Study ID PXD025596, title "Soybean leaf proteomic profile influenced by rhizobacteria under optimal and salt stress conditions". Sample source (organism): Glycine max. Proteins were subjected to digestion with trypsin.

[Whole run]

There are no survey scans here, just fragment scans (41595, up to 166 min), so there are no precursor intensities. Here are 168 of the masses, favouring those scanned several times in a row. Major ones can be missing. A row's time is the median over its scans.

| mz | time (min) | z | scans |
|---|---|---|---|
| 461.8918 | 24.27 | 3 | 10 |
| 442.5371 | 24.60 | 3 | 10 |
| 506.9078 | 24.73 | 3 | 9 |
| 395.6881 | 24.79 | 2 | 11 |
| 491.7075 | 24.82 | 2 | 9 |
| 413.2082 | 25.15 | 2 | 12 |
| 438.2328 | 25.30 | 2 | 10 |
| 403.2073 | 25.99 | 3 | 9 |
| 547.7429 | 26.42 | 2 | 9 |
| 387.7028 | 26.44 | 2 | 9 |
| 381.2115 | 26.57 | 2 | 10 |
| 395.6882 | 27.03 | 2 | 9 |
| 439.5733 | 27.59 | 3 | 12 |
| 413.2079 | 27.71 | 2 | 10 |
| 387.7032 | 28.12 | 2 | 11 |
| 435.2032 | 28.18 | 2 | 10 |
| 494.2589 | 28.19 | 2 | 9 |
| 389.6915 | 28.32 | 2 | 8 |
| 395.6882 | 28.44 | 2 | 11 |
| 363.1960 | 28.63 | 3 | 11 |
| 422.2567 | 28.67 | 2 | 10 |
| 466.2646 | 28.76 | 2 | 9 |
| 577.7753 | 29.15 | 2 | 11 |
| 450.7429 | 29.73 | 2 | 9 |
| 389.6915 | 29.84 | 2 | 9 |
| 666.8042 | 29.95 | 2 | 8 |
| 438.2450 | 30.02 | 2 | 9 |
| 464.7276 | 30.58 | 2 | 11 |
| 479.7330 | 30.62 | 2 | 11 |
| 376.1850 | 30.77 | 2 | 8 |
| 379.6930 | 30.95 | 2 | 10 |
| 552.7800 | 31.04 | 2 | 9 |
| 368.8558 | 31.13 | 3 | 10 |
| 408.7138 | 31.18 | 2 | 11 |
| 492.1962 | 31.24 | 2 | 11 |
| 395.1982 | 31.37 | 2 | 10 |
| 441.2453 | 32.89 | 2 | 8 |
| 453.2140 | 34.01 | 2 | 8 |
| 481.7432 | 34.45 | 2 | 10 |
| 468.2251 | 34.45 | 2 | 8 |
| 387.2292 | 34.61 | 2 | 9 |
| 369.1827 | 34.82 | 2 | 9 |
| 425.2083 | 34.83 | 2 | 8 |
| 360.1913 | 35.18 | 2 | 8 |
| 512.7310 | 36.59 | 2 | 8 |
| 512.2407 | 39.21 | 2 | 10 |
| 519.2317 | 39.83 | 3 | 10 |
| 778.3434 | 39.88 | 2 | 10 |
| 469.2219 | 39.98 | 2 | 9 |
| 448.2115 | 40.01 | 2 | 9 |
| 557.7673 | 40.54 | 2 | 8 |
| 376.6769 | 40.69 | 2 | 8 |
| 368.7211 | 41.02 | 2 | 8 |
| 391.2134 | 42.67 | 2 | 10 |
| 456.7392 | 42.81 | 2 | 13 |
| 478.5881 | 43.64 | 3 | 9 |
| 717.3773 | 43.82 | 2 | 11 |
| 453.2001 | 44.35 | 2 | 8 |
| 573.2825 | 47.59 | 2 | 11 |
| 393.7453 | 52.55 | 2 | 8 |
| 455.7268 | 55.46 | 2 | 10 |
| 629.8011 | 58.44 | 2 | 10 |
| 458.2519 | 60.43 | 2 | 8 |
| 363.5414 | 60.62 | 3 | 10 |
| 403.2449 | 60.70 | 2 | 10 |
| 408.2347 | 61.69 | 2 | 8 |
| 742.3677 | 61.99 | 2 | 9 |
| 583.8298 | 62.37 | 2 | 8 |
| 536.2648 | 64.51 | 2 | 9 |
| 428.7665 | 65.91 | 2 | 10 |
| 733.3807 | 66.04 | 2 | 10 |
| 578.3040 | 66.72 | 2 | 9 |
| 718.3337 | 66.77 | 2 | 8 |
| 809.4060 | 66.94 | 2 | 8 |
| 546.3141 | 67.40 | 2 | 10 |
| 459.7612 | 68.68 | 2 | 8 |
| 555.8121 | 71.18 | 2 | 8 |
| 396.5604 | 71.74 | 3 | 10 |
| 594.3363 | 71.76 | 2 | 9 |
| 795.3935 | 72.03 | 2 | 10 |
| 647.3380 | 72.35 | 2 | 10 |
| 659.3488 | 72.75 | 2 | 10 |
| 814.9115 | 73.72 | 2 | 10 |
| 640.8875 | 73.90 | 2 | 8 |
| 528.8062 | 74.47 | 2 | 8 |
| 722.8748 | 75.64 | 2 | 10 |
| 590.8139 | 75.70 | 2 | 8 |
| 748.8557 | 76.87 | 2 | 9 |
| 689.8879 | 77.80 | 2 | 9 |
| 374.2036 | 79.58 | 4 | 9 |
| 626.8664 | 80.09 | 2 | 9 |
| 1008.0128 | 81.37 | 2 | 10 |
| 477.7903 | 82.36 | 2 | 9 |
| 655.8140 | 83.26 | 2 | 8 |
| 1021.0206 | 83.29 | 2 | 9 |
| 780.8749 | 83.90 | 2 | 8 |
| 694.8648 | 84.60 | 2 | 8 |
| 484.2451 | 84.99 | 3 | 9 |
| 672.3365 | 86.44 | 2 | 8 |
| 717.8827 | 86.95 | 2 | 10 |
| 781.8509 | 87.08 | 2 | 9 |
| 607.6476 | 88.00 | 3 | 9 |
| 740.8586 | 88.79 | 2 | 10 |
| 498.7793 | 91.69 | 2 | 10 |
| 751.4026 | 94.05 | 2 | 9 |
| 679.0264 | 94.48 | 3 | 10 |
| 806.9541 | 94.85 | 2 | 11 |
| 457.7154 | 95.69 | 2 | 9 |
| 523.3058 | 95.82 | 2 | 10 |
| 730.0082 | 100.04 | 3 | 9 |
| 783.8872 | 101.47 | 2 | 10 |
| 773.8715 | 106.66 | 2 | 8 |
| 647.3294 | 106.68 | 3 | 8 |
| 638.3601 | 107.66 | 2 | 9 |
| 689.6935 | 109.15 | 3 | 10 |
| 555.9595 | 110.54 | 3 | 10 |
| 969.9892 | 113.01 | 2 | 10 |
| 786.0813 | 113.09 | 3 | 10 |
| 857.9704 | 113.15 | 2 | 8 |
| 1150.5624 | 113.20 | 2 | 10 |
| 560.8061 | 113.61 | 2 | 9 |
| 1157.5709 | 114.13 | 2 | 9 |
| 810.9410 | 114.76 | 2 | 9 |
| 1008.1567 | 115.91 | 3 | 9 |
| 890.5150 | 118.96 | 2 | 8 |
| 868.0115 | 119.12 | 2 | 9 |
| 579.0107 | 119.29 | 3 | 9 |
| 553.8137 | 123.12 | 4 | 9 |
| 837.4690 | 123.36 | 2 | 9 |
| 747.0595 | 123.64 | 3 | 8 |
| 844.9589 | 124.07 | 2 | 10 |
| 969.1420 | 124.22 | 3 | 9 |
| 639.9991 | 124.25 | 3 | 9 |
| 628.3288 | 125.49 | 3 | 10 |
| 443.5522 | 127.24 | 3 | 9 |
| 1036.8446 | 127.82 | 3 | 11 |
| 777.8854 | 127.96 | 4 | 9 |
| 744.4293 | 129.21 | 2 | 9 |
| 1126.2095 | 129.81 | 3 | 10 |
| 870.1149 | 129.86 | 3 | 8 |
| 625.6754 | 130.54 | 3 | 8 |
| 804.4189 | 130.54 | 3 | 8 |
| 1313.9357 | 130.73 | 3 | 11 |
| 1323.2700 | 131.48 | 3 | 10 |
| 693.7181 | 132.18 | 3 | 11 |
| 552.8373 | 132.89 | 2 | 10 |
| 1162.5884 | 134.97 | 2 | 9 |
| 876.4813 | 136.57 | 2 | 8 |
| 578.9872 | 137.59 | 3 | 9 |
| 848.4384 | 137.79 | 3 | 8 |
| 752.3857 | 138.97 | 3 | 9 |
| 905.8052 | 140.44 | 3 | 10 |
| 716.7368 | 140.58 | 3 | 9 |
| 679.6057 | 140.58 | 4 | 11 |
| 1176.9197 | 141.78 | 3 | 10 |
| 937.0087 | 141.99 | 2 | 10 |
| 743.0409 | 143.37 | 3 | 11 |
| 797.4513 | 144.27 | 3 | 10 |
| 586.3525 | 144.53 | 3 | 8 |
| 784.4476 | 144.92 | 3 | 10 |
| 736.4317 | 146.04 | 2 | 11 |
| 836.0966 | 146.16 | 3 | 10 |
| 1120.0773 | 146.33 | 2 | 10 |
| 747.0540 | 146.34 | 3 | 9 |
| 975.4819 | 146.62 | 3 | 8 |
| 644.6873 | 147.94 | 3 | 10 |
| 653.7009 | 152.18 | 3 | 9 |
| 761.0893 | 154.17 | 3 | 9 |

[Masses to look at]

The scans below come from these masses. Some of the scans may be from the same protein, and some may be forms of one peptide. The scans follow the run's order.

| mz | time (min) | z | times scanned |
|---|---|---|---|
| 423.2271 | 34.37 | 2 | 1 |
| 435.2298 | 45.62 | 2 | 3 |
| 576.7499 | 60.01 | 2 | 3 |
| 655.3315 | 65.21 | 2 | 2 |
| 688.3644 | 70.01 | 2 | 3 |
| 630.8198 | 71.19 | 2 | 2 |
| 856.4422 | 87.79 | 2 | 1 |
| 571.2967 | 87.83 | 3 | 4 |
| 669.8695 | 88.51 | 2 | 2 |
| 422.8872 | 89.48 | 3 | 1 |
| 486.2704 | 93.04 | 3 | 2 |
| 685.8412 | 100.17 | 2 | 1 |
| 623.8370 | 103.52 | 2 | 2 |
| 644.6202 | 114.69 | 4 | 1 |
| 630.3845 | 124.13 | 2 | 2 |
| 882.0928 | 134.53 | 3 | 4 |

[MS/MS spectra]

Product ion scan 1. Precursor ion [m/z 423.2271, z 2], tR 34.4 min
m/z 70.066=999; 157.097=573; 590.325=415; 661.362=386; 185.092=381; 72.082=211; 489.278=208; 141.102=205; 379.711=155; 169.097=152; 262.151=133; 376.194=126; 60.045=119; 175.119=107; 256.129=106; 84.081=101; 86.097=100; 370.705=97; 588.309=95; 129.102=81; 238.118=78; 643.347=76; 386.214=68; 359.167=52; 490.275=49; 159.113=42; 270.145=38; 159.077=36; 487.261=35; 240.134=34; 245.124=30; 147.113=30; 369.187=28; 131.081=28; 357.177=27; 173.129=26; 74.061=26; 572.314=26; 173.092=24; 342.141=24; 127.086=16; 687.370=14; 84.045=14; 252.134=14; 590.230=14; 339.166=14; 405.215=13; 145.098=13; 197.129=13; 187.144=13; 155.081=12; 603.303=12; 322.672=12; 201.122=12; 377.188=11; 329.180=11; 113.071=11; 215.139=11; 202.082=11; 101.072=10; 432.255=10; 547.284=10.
Explained peaks: y1 at 175.119, y3 at 386.214, y4 at 487.261, y5 at 588.309, y6 at 687.370, b2 at 159.077, y3-NH3 at 369.187, b3-H2O at 240.134, a2 at 131.081, immonium S at 60.045, immonium P at 70.066, immonium V at 72.082, immonium T at 74.061
Proposed sequence: ASVTTPNR
Probability: 0.65
Next best: none
Source protein: DHAR class glutathione S-transferase (DHAR2, A0A0B5E2H5), if the peptide is right

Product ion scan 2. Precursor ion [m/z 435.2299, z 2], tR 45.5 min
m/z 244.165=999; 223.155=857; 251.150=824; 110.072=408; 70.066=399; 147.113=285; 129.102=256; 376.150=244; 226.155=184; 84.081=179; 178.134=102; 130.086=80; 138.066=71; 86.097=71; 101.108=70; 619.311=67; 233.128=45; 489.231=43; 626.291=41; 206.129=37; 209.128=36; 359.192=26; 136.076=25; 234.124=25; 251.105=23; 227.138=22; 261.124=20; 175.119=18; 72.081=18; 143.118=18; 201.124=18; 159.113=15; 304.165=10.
Explained peaks: y1 at 147.113, y2 at 244.165, y3 at 359.192, y5 at 619.311, b2 at 251.150, b5 at 626.291, y1-H2O at 129.102, y1-NH3 at 130.086, y2-H2O at 226.155, y2-NH3 at 227.138, a2 at 223.155, int(PY-CO) at 233.128, int(PY) at 261.124, int(PYD) at 376.150, int(LPYD) at 489.231, immonium P at 70.066, immonium K-NH3 at 84.081, immonium L/I at 86.097, immonium K at 101.108, immonium H at 110.072, immonium Y at 136.076
Proposed sequence: HLPYDPK
Probability: 0.98
Next best: none
Source protein: DHAR class glutathione S-transferase (DHAR2, A0A0B5E2H5)

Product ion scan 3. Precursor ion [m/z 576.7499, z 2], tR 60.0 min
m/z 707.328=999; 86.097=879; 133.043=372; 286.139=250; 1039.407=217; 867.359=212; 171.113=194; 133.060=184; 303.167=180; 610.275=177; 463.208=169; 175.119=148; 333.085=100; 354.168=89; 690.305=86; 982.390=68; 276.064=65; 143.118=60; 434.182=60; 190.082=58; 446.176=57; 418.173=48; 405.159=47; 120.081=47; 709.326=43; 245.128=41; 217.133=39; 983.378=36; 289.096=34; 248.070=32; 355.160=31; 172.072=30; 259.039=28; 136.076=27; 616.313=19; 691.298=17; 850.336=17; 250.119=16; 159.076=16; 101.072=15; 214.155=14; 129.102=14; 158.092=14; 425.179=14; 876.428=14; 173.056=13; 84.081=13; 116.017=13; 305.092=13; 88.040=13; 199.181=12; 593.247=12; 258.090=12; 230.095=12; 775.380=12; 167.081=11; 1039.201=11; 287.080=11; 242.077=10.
Explained peaks: y1 at 175.119, y3 at 463.208, y4 at 610.275, y5 at 707.328, y5++ at 354.168, y6 at 867.359, y6++ at 434.182, y7 at 982.390, y8 at 1039.407, b2 at 171.113, b3 at 286.139, y1-NH3 at 158.092, y4-NH3 at 593.247, y5-NH3 at 690.305, a2 at 143.118, int(GD) at 173.056, int(PF-CO) at 217.133, int(C(+57.02)P-CO) at 230.095, int(PF) at 245.128, int(DC(+57.02)-CO) at 248.070, int(C(+57.02)P) at 258.090, int(DC(+57.02)) at 276.064, int(C(+57.02)Q) at 289.096, int(GDC(+57.02)) at 333.085, int(C(+57.02)PF) at 405.159, immonium L/I at 86.097, immonium D at 88.040, immonium Q at 101.072, immonium F at 120.081, immonium C(cam) at 133.043
Proposed sequence: LGDC(+57.02)PFC(+57.02)QR
Probability: 0.99
Next best: none
Source protein: DHAR class glutathione S-transferase (DHAR2, A0A0B5E2H5)

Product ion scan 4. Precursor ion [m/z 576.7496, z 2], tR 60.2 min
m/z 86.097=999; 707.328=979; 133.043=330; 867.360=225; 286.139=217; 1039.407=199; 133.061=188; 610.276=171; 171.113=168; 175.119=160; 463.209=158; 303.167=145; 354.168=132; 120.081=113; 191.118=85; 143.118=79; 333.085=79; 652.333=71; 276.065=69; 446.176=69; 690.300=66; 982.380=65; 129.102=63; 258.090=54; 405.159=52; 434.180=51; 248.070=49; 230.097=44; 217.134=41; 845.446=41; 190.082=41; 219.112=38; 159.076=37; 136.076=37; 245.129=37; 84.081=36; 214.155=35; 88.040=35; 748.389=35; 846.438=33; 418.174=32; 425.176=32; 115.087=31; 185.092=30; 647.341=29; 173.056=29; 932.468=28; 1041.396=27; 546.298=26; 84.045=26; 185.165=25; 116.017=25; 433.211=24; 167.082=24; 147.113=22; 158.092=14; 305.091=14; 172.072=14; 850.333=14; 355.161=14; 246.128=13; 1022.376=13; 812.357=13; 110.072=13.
The same precursor as scan 3 and at about the same time. Recurring here: that scan's y3, y4, y5, y5++, y6, y6++, y7 and y8.
Explained peaks: y1 at 175.119, y3 at 463.209, y4 at 610.276, y5 at 707.328, y5++ at 354.168, y6 at 867.360, y6++ at 434.180, y7 at 982.380, y8 at 1039.407, b2 at 171.113, b3 at 286.139, y1-NH3 at 158.092, y8-NH3 at 1022.376, a2 at 143.118, int(GD) at 173.056, int(PF-CO) at 217.134, int(C(+57.02)P-CO) at 230.097, int(PF) at 245.129, int(DC(+57.02)-CO) at 248.070, int(C(+57.02)P) at 258.090, int(DC(+57.02)) at 276.065, int(GDC(+57.02)) at 333.085, int(C(+57.02)PF) at 405.159, immonium Q-NH3 at 84.045, immonium L/I at 86.097, immonium D at 88.040, immonium F at 120.081, immonium C(cam) at 133.043
Proposed sequence: LGDC(+57.02)PFC(+57.02)QR
Probability: 0.99
Next best: none
Source protein: DHAR class glutathione S-transferase (DHAR2, A0A0B5E2H5)

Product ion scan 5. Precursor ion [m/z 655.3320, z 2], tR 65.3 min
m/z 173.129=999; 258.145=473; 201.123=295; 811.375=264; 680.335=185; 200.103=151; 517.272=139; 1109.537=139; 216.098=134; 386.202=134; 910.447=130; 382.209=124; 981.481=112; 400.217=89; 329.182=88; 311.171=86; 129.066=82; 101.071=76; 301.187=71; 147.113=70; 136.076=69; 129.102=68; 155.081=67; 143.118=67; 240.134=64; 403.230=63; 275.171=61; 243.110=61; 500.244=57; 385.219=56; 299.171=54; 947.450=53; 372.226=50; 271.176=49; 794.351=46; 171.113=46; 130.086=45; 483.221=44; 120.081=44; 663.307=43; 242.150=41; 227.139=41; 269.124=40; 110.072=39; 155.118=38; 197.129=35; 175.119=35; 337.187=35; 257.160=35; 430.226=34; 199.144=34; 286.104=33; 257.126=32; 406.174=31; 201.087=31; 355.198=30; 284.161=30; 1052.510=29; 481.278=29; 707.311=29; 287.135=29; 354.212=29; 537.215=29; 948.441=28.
Explained peaks: y1 at 147.113, y2 at 275.171, y3 at 403.230, y4 at 517.272, y5 at 680.335, y6 at 811.375, y7 at 910.447, y8 at 981.481, y9 at 1052.510, y10 at 1109.537, b2 at 201.123, b3 at 258.145, b4 at 329.182, b5 at 400.217, y1-H2O at 129.102, y1-NH3 at 130.086, y2-H2O at 257.160, y3-H2O at 385.219, y3-NH3 at 386.202, y4-NH3 at 500.244, y5-NH3 at 663.307, y6-NH3 at 794.351, b3-H2O at 240.134, b4-H2O at 311.171, b5-H2O at 382.209, b6-H2O at 481.278, a2 at 173.129, a4 at 301.187, a5 at 372.226, int(GA) at 129.066, int(LG-CO) at 143.118, int(LG) at 171.113, int(GAA) at 200.103, int(LGA) at 242.150, int(NQ) at 243.110, int(QQ) at 257.126, int(GAAV) at 299.171, int(YNQ) at 406.174, int(MYNQ) at 537.215, immonium Q at 101.071, immonium Y at 136.076
Proposed sequence: SLGAAVMYNQQK
Probability: 0.99
Next best: none
Source protein: Uncharacterized protein (PIP2-9, A0A0R0KTP5)

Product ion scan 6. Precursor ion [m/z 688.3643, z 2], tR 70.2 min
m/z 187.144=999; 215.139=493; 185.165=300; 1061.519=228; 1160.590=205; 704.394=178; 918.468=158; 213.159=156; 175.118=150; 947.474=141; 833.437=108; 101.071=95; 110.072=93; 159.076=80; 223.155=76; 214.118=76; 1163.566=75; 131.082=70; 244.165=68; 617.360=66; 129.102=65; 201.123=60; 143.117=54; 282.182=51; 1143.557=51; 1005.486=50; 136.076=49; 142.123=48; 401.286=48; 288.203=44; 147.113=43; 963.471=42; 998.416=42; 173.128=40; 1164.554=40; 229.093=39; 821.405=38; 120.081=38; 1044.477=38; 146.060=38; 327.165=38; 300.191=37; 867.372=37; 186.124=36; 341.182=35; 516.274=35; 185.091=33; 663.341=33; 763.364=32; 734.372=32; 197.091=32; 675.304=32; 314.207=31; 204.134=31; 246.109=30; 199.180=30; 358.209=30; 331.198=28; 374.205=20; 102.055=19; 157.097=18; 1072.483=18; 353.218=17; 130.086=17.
Explained peaks: y1 at 147.113, y2 at 244.165, y3 at 358.209, y5 at 516.274, y6 at 663.341, y7 at 734.372, y8 at 821.405, y9 at 918.468, y10 at 1005.486, y12 at 1163.566, b2 at 213.159, b3 at 300.191, b10 at 947.474, y1-H2O at 129.102, y1-NH3 at 130.086, y3-NH3 at 341.182, b3-H2O at 282.182, b4-H2O at 353.218, a2 at 185.165, int(SAS) at 246.109, immonium F at 120.081
Proposed sequence: VLSASPSAFSANPK
Probability: 0.99
Next best: none
Source protein: Dolichyl-diphosphooligosaccharide--protein glycosyltransferase 48 kDa subunit (LOC100806848, I1LQ57)
Probably mixed in: TIVNNESSEIIR [z=2] - y1 at 175.118, b2 at 215.139, y2 at 288.203, b3 at 314.207, y3 at 401.286, y5 at 617.360, y6 at 704.394, y7 at 833.437, y9 at 1061.519, y10 at 1160.590

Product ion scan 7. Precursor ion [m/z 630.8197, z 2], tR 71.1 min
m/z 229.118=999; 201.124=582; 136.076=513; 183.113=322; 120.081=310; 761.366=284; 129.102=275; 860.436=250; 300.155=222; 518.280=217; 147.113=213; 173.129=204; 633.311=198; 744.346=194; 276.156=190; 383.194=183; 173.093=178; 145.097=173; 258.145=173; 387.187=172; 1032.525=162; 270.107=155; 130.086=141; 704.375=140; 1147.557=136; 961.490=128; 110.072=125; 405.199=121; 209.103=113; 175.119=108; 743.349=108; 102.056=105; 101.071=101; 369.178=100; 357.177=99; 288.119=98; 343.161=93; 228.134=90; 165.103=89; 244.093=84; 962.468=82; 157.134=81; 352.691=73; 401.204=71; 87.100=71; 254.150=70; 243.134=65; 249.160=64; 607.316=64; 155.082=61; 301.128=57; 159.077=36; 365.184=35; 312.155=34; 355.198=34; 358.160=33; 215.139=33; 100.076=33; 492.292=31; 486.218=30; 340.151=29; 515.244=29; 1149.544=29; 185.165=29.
Explained peaks: y1 at 147.113, y2 at 276.156, y3 at 405.199, y4 at 518.280, y5 at 633.311, y6 at 761.366, y7 at 860.436, y8 at 961.490, y9 at 1032.525, y10 at 1147.557, b2 at 229.118, b3 at 300.155, b4 at 401.204, b7 at 743.349, y1-H2O at 129.102, y1-NH3 at 130.086, y2-H2O at 258.145, y3-H2O at 387.187, y6-NH3 at 744.346, b4-H2O at 383.194, a2 at 201.124, int(AT-CO) at 145.097, int(AT-H2O) at 155.082, int(AT) at 173.093, int(LE-CO) at 215.139, int(VQ) at 228.134, int(LE) at 243.134, int(QD) at 244.093, int(DAT-H2O) at 270.107, int(DAT) at 288.119, int(DLE-H2O) at 340.151, int(VQD) at 343.161, int(QDL) at 357.177, int(DLE) at 358.160, int(QDLE) at 486.218, immonium Q at 101.071, immonium E at 102.056
Proposed sequence: LDATVQDLEEK
Probability: 0.99
Next best: none
Source protein: Prefoldin subunit 6 (LOC100777779, K7LSA3)

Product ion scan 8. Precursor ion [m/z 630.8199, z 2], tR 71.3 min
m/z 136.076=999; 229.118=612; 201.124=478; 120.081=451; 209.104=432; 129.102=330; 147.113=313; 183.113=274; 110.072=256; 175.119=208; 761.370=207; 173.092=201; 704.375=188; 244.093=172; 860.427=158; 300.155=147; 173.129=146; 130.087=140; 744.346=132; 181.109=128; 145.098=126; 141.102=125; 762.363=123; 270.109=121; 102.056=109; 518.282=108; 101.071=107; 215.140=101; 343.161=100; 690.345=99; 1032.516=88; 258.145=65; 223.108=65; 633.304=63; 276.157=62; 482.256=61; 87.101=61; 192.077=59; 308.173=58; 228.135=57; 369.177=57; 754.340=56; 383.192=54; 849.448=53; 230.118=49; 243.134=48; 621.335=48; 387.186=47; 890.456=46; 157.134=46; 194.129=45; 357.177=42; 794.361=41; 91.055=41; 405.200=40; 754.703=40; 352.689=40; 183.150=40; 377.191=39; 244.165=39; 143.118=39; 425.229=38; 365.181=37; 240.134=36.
Same precursor as scan 7 and at about the same time. The peaks in common include scan 7's y1, y2, y3, y4, y5, y6, y7 and y9.
Explained peaks: y1 at 147.113, y2 at 276.157, y3 at 405.200, y4 at 518.282, y5 at 633.304, y6 at 761.370, y7 at 860.427, y9 at 1032.516, b2 at 229.118, b3 at 300.155, y1-H2O at 129.102, y1-NH3 at 130.087, y2-H2O at 258.145, y3-H2O at 387.186, y6-NH3 at 744.346, b4-H2O at 383.192, b5-H2O at 482.256, a2 at 201.124, int(VQD) at 343.161, int(QDL) at 357.177, immonium Q at 101.071, immonium E at 102.056
Proposed sequence: LDATVQDLEEK
Probability: 0.99
Next best: none
Source protein: Prefoldin subunit 6 (LOC100777779, K7LSA3)

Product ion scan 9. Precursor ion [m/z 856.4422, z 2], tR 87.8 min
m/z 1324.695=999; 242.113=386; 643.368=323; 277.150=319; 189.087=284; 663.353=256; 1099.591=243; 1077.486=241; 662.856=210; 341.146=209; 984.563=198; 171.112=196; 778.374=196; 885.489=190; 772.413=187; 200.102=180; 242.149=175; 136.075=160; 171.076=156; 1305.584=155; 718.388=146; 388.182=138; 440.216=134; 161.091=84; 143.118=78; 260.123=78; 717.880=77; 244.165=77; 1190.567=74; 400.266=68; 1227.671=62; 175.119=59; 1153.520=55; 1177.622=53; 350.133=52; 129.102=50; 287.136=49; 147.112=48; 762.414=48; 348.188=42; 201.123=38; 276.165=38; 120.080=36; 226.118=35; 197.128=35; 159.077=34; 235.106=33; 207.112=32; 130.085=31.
Explained peaks: y1 at 147.112, y2 at 244.165, y3 at 400.266, y5 at 643.368, y6 at 772.413, y7 at 885.489, y8 at 984.563, y9 at 1099.591, y10 at 1227.671, y11 at 1324.695, y11++ at 662.856, y13++ at 762.414, b2 at 189.087, b3 at 260.123, b4 at 388.182, y1-H2O at 129.102, y1-NH3 at 130.085, y12-H2O++ at 717.880, b2-H2O at 171.076, b3-H2O at 242.113, a2 at 161.091, int(SA) at 159.077, int(AQ) at 200.102, int(QP) at 226.118, int(SAQ) at 287.136, int(PQD) at 341.146, int(PQDV) at 440.216, y11++ 13C at 663.353
Proposed sequence: TSAQPQDVIEGWRPK
Probability: 0.99
Next best: none
Source protein: DHAR class glutathione S-transferase (DHAR2, A0A0B5E2H5)

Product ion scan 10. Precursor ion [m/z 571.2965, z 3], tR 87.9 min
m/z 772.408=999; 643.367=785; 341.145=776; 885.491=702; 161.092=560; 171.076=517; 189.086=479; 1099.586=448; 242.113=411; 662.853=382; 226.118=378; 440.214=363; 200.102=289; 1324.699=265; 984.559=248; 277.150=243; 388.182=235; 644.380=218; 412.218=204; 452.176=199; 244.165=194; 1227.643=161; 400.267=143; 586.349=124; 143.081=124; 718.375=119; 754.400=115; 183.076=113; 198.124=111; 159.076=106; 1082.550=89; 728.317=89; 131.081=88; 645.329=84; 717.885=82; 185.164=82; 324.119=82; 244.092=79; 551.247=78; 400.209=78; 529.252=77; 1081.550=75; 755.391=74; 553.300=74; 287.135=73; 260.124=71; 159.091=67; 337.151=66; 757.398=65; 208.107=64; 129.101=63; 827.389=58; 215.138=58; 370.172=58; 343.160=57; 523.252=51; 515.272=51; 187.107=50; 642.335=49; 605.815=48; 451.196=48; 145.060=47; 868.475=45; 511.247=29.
The same neutral mass as scan 9, in a different charge state and at about the same time. The peaks in common include that scan's y3, y5, y6, y7, y8, y9, y11 and y11++.
Explained peaks: y2 at 244.165, y3 at 400.267, y4 at 586.349, y5 at 643.367, y6 at 772.408, y7 at 885.491, y8 at 984.559, y9 at 1099.586, y10 at 1227.643, y11 at 1324.699, y11++ at 662.853, b2 at 189.086, b3 at 260.124, b4 at 388.182, b7 at 728.317, b8 at 827.389, y1-H2O at 129.101, y6-H2O at 754.400, y10-NH3++ at 605.815, y12-NH3++ at 718.375, b2-H2O at 171.076, b3-H2O at 242.113, b4-H2O at 370.172, a2 at 161.092, int(SA-CO) at 131.081, int(SA) at 159.076, int(QP-CO) at 198.124, int(AQ) at 200.102, int(QP) at 226.118, int(QD) at 244.092, int(SAQ) at 287.135, int(PQD) at 341.145, int(QDV) at 343.160, int(GWR) at 400.209, int(PQDV) at 440.214, int(EGWR) at 529.252, int(PQDVI) at 553.300, immonium W at 159.091
Proposed sequence: TSAQPQDVIEGWRPK
Probability: 0.99
Next best: none
Source protein: DHAR class glutathione S-transferase (DHAR2, A0A0B5E2H5)

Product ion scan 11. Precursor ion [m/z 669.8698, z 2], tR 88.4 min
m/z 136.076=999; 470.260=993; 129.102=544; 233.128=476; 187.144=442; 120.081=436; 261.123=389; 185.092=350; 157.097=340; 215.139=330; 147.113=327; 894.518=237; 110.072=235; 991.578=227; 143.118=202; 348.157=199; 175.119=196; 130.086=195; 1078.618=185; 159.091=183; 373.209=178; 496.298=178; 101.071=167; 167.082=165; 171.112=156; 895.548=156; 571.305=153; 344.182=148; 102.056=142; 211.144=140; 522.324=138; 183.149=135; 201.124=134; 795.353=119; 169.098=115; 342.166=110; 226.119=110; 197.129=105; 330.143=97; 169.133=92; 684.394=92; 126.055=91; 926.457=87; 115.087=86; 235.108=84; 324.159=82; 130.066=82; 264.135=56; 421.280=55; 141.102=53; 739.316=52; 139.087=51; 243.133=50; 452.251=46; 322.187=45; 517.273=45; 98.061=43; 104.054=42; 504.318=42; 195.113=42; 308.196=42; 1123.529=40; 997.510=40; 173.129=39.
Explained peaks: y1 at 147.113, y3 at 373.209, y4 at 470.260, y5 at 571.305, y6 at 684.394, y8 at 894.518, y9 at 991.578, y9++ at 496.298, y10 at 1078.618, b2 at 261.123, b3 at 348.157, y1-H2O at 129.102, y1-NH3 at 130.086, y4-H2O at 452.251, b3-H2O at 330.143, a2 at 233.128, int(PS-CO) at 157.097, int(PS-H2O) at 167.082, int(PL-CO) at 183.149, int(PS) at 185.092, int(LT-CO) at 187.144, int(PP) at 195.113, int(LT-H2O) at 197.129, int(PL) at 211.144, int(LT) at 215.139, int(PPL) at 308.196, int(PPLL) at 421.280, immonium E at 102.056, immonium Y at 136.076
Proposed sequence: YPSPPLLTPPEK
Probability: 0.99
Next best: none
Source protein: DHAR class glutathione S-transferase (DHAR2, A0A0B5E2H5)

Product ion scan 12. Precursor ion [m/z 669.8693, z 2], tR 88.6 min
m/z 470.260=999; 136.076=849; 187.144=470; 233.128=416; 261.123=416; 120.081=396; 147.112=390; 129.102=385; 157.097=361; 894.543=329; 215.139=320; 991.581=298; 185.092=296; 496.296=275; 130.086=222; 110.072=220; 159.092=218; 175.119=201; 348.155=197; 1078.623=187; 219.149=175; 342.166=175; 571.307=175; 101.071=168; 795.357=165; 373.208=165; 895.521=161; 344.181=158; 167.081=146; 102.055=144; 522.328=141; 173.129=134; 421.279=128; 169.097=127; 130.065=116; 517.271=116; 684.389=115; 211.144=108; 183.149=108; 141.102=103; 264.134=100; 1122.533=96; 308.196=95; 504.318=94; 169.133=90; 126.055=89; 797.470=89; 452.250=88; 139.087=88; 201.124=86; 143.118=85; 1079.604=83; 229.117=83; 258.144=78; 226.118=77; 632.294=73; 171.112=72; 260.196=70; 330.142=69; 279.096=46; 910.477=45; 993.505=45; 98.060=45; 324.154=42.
Same precursor as scan 11 and at about the same time. Recurring here: that scan's b3, y1, y3, y4, y5, y6, y9 and y9++.
Explained peaks: y1 at 147.112, y3 at 373.208, y4 at 470.260, y5 at 571.307, y6 at 684.389, y7 at 797.470, y9 at 991.581, y9++ at 496.296, b2 at 261.123, b3 at 348.155, y1-H2O at 129.102, y1-NH3 at 130.086, y2-H2O at 258.144, y4-H2O at 452.250, b3-H2O at 330.142, a2 at 233.128, int(PS-CO) at 157.097, int(PS-H2O) at 167.081, int(PL-CO) at 183.149, int(PS) at 185.092, int(LT-CO) at 187.144, int(PL) at 211.144, int(LT) at 215.139, int(PPL) at 308.196, int(PPE) at 324.154, int(PPLL) at 421.279, int(PPLLT) at 522.328, immonium E at 102.055, immonium Y at 136.076
Proposed sequence: YPSPPLLTPPEK
Probability: 0.99
Next best: none
Source protein: DHAR class glutathione S-transferase (DHAR2, A0A0B5E2H5)

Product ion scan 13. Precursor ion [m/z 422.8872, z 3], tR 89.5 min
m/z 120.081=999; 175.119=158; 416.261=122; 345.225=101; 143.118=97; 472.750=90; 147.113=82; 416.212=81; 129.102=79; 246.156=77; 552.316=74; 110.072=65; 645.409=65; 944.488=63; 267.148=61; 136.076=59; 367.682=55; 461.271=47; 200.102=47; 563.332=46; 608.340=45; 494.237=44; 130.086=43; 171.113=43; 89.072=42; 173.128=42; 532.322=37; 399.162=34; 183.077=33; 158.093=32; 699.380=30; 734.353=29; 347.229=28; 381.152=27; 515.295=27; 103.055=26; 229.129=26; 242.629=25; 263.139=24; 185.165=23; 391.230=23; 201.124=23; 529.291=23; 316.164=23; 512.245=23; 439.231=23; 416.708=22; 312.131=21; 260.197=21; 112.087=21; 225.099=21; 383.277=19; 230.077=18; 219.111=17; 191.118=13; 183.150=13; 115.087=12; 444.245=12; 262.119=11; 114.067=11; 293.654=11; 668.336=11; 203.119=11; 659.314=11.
Explained peaks: y1 at 147.113, y2 at 260.197, y3 at 347.229, y4 at 461.271, y5 at 608.340, b3 at 312.131, b4 at 399.162, b5 at 512.245, b6 at 659.314, y1-H2O at 129.102, y1-NH3 at 130.086, y4-NH3 at 444.245, b4-H2O at 381.152, b5-H2O at 494.237, int(SL-CO) at 173.128, int(SL) at 201.124, int(SH) at 225.099, int(FN) at 262.119, immonium H at 110.072, immonium F at 120.081
Proposed sequence: SSHSLFFNSLK
Probability: 0.99
Next best: none
Source protein: Dolichyl-diphosphooligosaccharide--protein glycosyltransferase 48 kDa subunit (LOC100806848, I1LQ57)

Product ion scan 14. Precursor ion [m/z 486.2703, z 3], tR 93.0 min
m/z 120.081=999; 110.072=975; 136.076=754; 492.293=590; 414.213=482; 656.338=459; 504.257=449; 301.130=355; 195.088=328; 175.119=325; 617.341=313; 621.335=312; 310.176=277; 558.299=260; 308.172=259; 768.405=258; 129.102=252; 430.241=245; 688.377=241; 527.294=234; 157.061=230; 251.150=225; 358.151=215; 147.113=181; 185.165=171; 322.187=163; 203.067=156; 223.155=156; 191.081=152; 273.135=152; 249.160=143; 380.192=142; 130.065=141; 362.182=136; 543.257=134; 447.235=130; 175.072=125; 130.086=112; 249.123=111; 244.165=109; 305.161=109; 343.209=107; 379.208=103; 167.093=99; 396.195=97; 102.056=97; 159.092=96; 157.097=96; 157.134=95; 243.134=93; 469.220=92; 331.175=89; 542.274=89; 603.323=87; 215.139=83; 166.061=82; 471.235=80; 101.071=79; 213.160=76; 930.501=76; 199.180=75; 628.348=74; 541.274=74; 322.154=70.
Explained peaks: y1 at 147.113, y2 at 310.176, y3 at 447.235, y4 at 504.257, y5 at 617.341, y6 at 688.377, y8 at 930.501, b3 at 414.213, b4 at 527.294, b5 at 656.338, y1-H2O at 129.102, y1-NH3 at 130.086, a2 at 249.160, a5 at 628.348, int(LGH) at 308.172, int(GHY) at 358.151, int(HLE-H2O) at 362.182, int(ALGH) at 379.208, int(HLE) at 380.192, int(LGHY) at 471.235, int(YHLE) at 543.257, immonium E at 102.056, immonium H at 110.072, immonium Y at 136.076
Proposed sequence: LYHLEIALGHYK
Probability: 0.99
Next best: none
Source protein: DHAR class glutathione S-transferase (DHAR2, A0A0B5E2H5)

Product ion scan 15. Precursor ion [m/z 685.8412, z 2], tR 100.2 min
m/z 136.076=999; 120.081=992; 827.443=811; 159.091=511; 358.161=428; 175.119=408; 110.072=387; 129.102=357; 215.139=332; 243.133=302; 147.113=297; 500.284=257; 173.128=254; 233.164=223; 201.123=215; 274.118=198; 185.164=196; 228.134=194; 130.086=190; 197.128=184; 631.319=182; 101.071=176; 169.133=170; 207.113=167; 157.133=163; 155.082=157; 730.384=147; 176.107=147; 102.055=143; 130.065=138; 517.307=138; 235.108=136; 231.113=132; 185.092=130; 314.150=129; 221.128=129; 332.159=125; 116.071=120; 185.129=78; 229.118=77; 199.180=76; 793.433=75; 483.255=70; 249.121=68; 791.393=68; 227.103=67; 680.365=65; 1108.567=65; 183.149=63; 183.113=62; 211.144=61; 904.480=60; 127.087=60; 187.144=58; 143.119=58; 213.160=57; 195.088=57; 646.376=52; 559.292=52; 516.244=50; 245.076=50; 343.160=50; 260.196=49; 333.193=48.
Explained peaks: y1 at 175.119, y4 at 500.284, y5 at 631.319, y6 at 730.384, y7 at 827.443, b2 at 243.133, b3 at 358.161, y4-NH3 at 483.255, a2 at 215.139, immonium E at 102.055, immonium W at 159.091
Proposed sequence: LEDWPVMPVER
Probability: 0.99
Next best: none
Source protein: Amine oxidase (GLYMA_17G085500, K7MKM4)

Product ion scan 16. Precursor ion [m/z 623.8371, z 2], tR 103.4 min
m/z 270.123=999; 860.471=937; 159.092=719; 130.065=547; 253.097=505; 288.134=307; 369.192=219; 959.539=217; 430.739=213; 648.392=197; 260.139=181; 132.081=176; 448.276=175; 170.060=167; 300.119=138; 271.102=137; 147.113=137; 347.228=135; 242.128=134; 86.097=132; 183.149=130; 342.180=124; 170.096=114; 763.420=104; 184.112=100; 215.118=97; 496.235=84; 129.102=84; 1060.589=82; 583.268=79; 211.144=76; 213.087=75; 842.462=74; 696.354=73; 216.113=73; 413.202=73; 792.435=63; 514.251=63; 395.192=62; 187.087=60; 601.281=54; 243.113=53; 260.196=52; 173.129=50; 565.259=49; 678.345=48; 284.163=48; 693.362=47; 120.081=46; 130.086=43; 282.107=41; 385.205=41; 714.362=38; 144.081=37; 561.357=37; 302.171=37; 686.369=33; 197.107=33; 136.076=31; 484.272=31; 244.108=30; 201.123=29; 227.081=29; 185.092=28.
Explained peaks: y1 at 147.113, y2 at 260.196, y3 at 347.228, y4 at 448.276, y5 at 561.357, y6 at 648.392, y7 at 763.420, y8 at 860.471, y8++ at 430.739, y9 at 959.539, y10 at 1060.589, b2 at 288.134, y1-H2O at 129.102, y1-NH3 at 130.086, y8-H2O at 842.462, b2-H2O at 270.123, b3-H2O at 369.192, a2 at 260.139, int(TV-CO) at 173.129, int(PD-CO) at 185.092, int(TV) at 201.123, int(PD) at 213.087, int(PDS-H2O) at 282.107, int(PDS) at 300.119, int(SLT) at 302.171, int(TVPD) at 413.202, int(PDSLT) at 514.251, int(PDSLTS) at 601.281, immonium L/I at 86.097, immonium W at 159.092
Proposed sequence: WTVPDSLTSLK
Probability: 0.99
Next best: none
Source protein: DHAR class glutathione S-transferase (DHAR2, A0A0B5E2H5)

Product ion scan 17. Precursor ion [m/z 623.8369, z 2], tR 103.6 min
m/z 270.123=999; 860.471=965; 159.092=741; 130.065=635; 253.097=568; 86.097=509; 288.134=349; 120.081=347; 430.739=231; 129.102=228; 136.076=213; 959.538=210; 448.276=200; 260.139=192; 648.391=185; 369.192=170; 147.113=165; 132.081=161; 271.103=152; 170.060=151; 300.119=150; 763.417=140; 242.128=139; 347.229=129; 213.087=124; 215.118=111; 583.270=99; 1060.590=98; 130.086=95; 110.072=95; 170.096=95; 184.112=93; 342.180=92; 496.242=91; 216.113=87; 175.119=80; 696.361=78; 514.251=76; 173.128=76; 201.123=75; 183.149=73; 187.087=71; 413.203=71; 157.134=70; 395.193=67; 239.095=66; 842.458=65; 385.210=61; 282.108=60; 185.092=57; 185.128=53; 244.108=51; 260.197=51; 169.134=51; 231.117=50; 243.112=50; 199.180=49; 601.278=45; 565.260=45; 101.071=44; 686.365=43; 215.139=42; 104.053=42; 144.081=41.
Same precursor as scan 16 and at about the same time. Recurring here: scan 16's y3, y4, y6, y7, y8, y8++, y9 and y10.
Explained peaks: y1 at 147.113, y2 at 260.197, y3 at 347.229, y4 at 448.276, y6 at 648.391, y7 at 763.417, y8 at 860.471, y8++ at 430.739, y9 at 959.538, y10 at 1060.590, b2 at 288.134, y1-H2O at 129.102, y1-NH3 at 130.086, y8-H2O at 842.458, b2-H2O at 270.123, b3-H2O at 369.192, a2 at 260.139, int(TV-CO) at 173.128, int(PD-CO) at 185.092, int(TV) at 201.123, int(PD) at 213.087, int(LT) at 215.139, int(PDS-H2O) at 282.108, int(PDS) at 300.119, int(TVPD) at 413.203, int(PDSLT) at 514.251, immonium L/I at 86.097, immonium W at 159.092
Proposed sequence: WTVPDSLTSLK
Probability: 0.99
Next best: none
Source protein: DHAR class glutathione S-transferase (DHAR2, A0A0B5E2H5)

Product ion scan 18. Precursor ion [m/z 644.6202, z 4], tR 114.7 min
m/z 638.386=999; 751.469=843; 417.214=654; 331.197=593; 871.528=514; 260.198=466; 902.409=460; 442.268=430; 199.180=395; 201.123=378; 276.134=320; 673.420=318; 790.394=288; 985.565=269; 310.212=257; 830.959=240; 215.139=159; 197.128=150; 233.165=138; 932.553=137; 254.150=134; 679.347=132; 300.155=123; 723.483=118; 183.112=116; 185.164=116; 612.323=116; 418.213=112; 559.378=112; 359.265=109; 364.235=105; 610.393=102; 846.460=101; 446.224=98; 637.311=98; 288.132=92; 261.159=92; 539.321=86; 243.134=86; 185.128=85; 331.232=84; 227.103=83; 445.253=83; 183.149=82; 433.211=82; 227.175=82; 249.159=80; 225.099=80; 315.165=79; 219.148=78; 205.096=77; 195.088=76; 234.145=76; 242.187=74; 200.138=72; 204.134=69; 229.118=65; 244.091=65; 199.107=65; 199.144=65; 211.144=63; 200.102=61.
Explained peaks: y2 at 260.198, y3 at 359.265, y5 at 559.378, y6 at 673.420, y8 at 871.528, y9 at 985.565, b2 at 242.187, b4 at 442.268, b5 at 539.321, b6 at 638.386, b7 at 751.469, y16-NH3++ at 830.959, b5-H2O++ at 261.159, a6 at 610.393, int(PVL) at 310.212, int(SLN) at 315.165
Proposed sequence: KIEAPVLFQGIGHSLNPTNSLVLK
Probability: 0.90
Next best: none
Source protein: Dolichyl-diphosphooligosaccharide--protein glycosyltransferase 48 kDa subunit (LOC100806848, I1LQ57)

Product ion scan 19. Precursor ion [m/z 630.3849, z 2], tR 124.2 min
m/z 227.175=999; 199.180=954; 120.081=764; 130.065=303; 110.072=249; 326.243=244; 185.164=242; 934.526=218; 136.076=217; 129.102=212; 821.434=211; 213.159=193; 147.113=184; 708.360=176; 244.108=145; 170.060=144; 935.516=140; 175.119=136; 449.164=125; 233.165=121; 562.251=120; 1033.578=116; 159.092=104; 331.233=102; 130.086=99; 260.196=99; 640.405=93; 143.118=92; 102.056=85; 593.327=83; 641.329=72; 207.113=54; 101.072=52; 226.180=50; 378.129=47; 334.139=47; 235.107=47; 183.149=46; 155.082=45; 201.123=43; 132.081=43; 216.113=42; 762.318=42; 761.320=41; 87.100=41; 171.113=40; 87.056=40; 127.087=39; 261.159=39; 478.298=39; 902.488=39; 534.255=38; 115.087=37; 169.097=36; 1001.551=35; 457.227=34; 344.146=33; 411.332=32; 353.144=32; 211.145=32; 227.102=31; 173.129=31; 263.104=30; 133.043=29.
Explained peaks: y1 at 147.113, y2 at 260.196, y3 at 331.233, y4 at 478.298, y5 at 593.327, y6 at 708.360, y7 at 821.434, y8 at 934.526, y9 at 1033.578, b2 at 227.175, b3 at 326.243, y1-H2O at 129.102, y1-NH3 at 130.086, a2 at 199.180, int(LV-CO) at 185.164, int(LV) at 213.159, int(DF-CO) at 235.107, int(DF) at 263.104, int(DFA) at 334.139, int(LDD) at 344.146, int(DDF) at 378.129, int(DDFA) at 449.164, int(LLDD) at 457.227, immonium F at 120.081
Proposed sequence: ILVLLDDFAIK
Probability: 0.99
Next best: none
Source protein: Dolichyl-diphosphooligosaccharide--protein glycosyltransferase 48 kDa subunit (LOC100806848, I1LQ57)

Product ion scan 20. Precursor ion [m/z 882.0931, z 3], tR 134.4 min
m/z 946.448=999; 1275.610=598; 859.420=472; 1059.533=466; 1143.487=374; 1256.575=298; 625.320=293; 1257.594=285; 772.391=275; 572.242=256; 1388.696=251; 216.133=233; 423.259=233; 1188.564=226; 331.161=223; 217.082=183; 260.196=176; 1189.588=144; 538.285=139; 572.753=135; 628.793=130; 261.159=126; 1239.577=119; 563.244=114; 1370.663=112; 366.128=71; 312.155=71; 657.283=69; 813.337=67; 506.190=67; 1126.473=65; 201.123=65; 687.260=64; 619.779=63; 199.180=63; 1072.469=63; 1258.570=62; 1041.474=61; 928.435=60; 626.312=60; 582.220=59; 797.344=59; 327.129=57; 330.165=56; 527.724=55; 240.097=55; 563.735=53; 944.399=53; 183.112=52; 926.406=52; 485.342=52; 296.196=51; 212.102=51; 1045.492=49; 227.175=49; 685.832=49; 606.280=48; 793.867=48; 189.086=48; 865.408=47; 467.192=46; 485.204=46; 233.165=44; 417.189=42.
Explained peaks: y2 at 260.196, y3 at 423.259, y4 at 538.285, y5 at 625.320, y6 at 772.391, y7 at 859.420, y8 at 946.448, y9 at 1059.533, y10 at 1188.564, y11 at 1275.610, y12 at 1388.696, b2 at 216.133, b3 at 331.161, b6 at 657.283, b9 at 944.399, b10 at 1072.469, b11 at 1143.487, b11++ at 572.242, b12 at 1256.575, b12++ at 628.793, y8-H2O at 928.435, y11-H2O at 1257.594, y11-NH3 at 1258.570, y12-H2O at 1370.663, b8-H2O at 797.344, b10-H2O++ at 527.724, b11-NH3 at 1126.473, b11-H2O++ at 563.244, b11-NH3++ at 563.735, b12-H2O++ at 619.779, b20-NH3++ at 1045.492, int(LS-H2O) at 183.112, int(SE-CO) at 189.086, int(LL-CO) at 199.180, int(LS) at 201.123, int(PN) at 212.102, int(SE) at 217.082, int(LL) at 227.175, int(LSE-H2O) at 312.155, int(DPN) at 327.129, int(LSE) at 330.165, int(SDY) at 366.128
Proposed sequence: SKDPNDGTEQALLSELSSFSDYIK
Probability: 0.99
Next best: none
Source protein: DHAR class glutathione S-transferase (DHAR2, A0A0B5E2H5)

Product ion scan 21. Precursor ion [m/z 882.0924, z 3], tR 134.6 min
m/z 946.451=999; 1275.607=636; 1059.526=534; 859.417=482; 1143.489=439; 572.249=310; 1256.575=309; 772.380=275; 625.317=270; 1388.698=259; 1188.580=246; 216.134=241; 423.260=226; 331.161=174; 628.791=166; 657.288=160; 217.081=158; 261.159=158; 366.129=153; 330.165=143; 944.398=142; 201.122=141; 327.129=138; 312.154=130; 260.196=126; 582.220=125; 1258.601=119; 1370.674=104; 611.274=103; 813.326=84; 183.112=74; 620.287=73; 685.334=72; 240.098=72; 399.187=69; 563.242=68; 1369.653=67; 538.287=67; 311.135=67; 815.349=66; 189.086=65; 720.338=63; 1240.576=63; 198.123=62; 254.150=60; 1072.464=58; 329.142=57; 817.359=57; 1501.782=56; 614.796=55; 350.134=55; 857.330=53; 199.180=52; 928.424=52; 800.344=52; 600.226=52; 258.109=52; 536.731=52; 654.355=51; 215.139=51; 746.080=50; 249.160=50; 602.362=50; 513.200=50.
Same precursor as scan 20 and at about the same time. Recurring here: scan 20's y5, y6, y7, y8, y9, y10, y11 and y12.
Explained peaks: y2 at 260.196, y3 at 423.260, y4 at 538.287, y5 at 625.317, y6 at 772.380, y7 at 859.417, y8 at 946.451, y9 at 1059.526, y10 at 1188.580, y11 at 1275.607, y12 at 1388.698, y13 at 1501.782, b2 at 216.134, b3 at 331.161, b6 at 657.288, b6++ at 329.142, b8 at 815.349, b9 at 944.398, b10 at 1072.464, b10++ at 536.731, b11 at 1143.489, b11++ at 572.249, b12 at 1256.575, b12++ at 628.791, b13 at 1369.653, b13++ at 685.334, y12-H2O at 1370.674, b2-H2O at 198.123, b11-H2O++ at 563.242, b12-NH3++ at 620.287, b14-NH3++ at 720.338, b23-H2O++ at 1240.576, int(LS-H2O) at 183.112, int(SE-CO) at 189.086, int(LS) at 201.122, int(SE) at 217.081, int(EQ-H2O) at 240.098, int(EQ) at 258.109, int(LSE-H2O) at 312.154, int(DPN) at 327.129, int(LSE) at 330.165, int(FSD) at 350.134, int(SDY) at 366.129, int(FSDY) at 513.200
Proposed sequence: SKDPNDGTEQALLSELSSFSDYIK
Probability: 0.99
Next best: none
Source protein: DHAR class glutathione S-transferase (DHAR2, A0A0B5E2H5)

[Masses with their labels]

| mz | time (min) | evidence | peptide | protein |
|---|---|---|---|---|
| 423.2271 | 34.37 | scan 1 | ASVTTPNR (uncertain) | DHAR2, if the peptide is right |
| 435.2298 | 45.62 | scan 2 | HLPYDPK | DHAR2 |
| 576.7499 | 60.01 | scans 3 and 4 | LGDC(+57.02)PFC(+57.02)QR | DHAR2 |
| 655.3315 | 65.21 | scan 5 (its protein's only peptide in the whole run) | SLGAAVMYNQQK | PIP2-9 (rests on one peptide) |
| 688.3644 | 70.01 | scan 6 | VLSASPSAFSANPK | Dolichyl-diphosphooligosaccharide--protein glycosyltransferase 48 kDa subunit (I1LQ57) |
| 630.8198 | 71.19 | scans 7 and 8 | LDATVQDLEEK | Prefoldin subunit 6 (K7LSA3) |
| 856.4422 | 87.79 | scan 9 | TSAQPQDVIEGWRPK | DHAR2 |
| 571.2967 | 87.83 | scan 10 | TSAQPQDVIEGWRPK | DHAR2 |
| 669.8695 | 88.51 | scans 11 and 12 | YPSPPLLTPPEK | DHAR2 |
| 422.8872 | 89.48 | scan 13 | SSHSLFFNSLK | Dolichyl-diphosphooligosaccharide--protein glycosyltransferase 48 kDa subunit (I1LQ57) |
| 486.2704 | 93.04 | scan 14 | LYHLEIALGHYK | DHAR2 |
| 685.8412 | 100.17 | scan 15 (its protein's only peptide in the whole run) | LEDWPVMPVER | Amine oxidase (K7MKM4) (rests on one peptide) |
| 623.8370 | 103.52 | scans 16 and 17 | WTVPDSLTSLK | DHAR2 |
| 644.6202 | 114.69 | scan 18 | KIEAPVLFQGIGHSLNPTNSLVLK | Dolichyl-diphosphooligosaccharide--protein glycosyltransferase 48 kDa subunit (I1LQ57) |
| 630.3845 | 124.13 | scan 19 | ILVLLDDFAIK | Dolichyl-diphosphooligosaccharide--protein glycosyltransferase 48 kDa subunit (I1LQ57) |
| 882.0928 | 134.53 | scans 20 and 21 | SKDPNDGTEQALLSELSSFSDYIK | DHAR2 |

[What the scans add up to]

- Scans 2, 3, 4, 9, 10, 11, 12, 14, 16, 17, 20 and 21: 7 peptides of DHAR class glutathione S-transferase (DHAR2, A0A0B5E2H5). These scans cover residues 64-72, 81-87, 131-142, 159-182, 204-215, 217-227 and 242-256 of its 259 residues. Scan 1 may belong here too.
- Scans 6, 13, 18 and 19: 4 peptides of Dolichyl-diphosphooligosaccharide--protein glycosyltransferase 48 kDa subunit (LOC100806848, I1LQ57). These scans cover residues 29-50 and 173-210 of its 433 residues.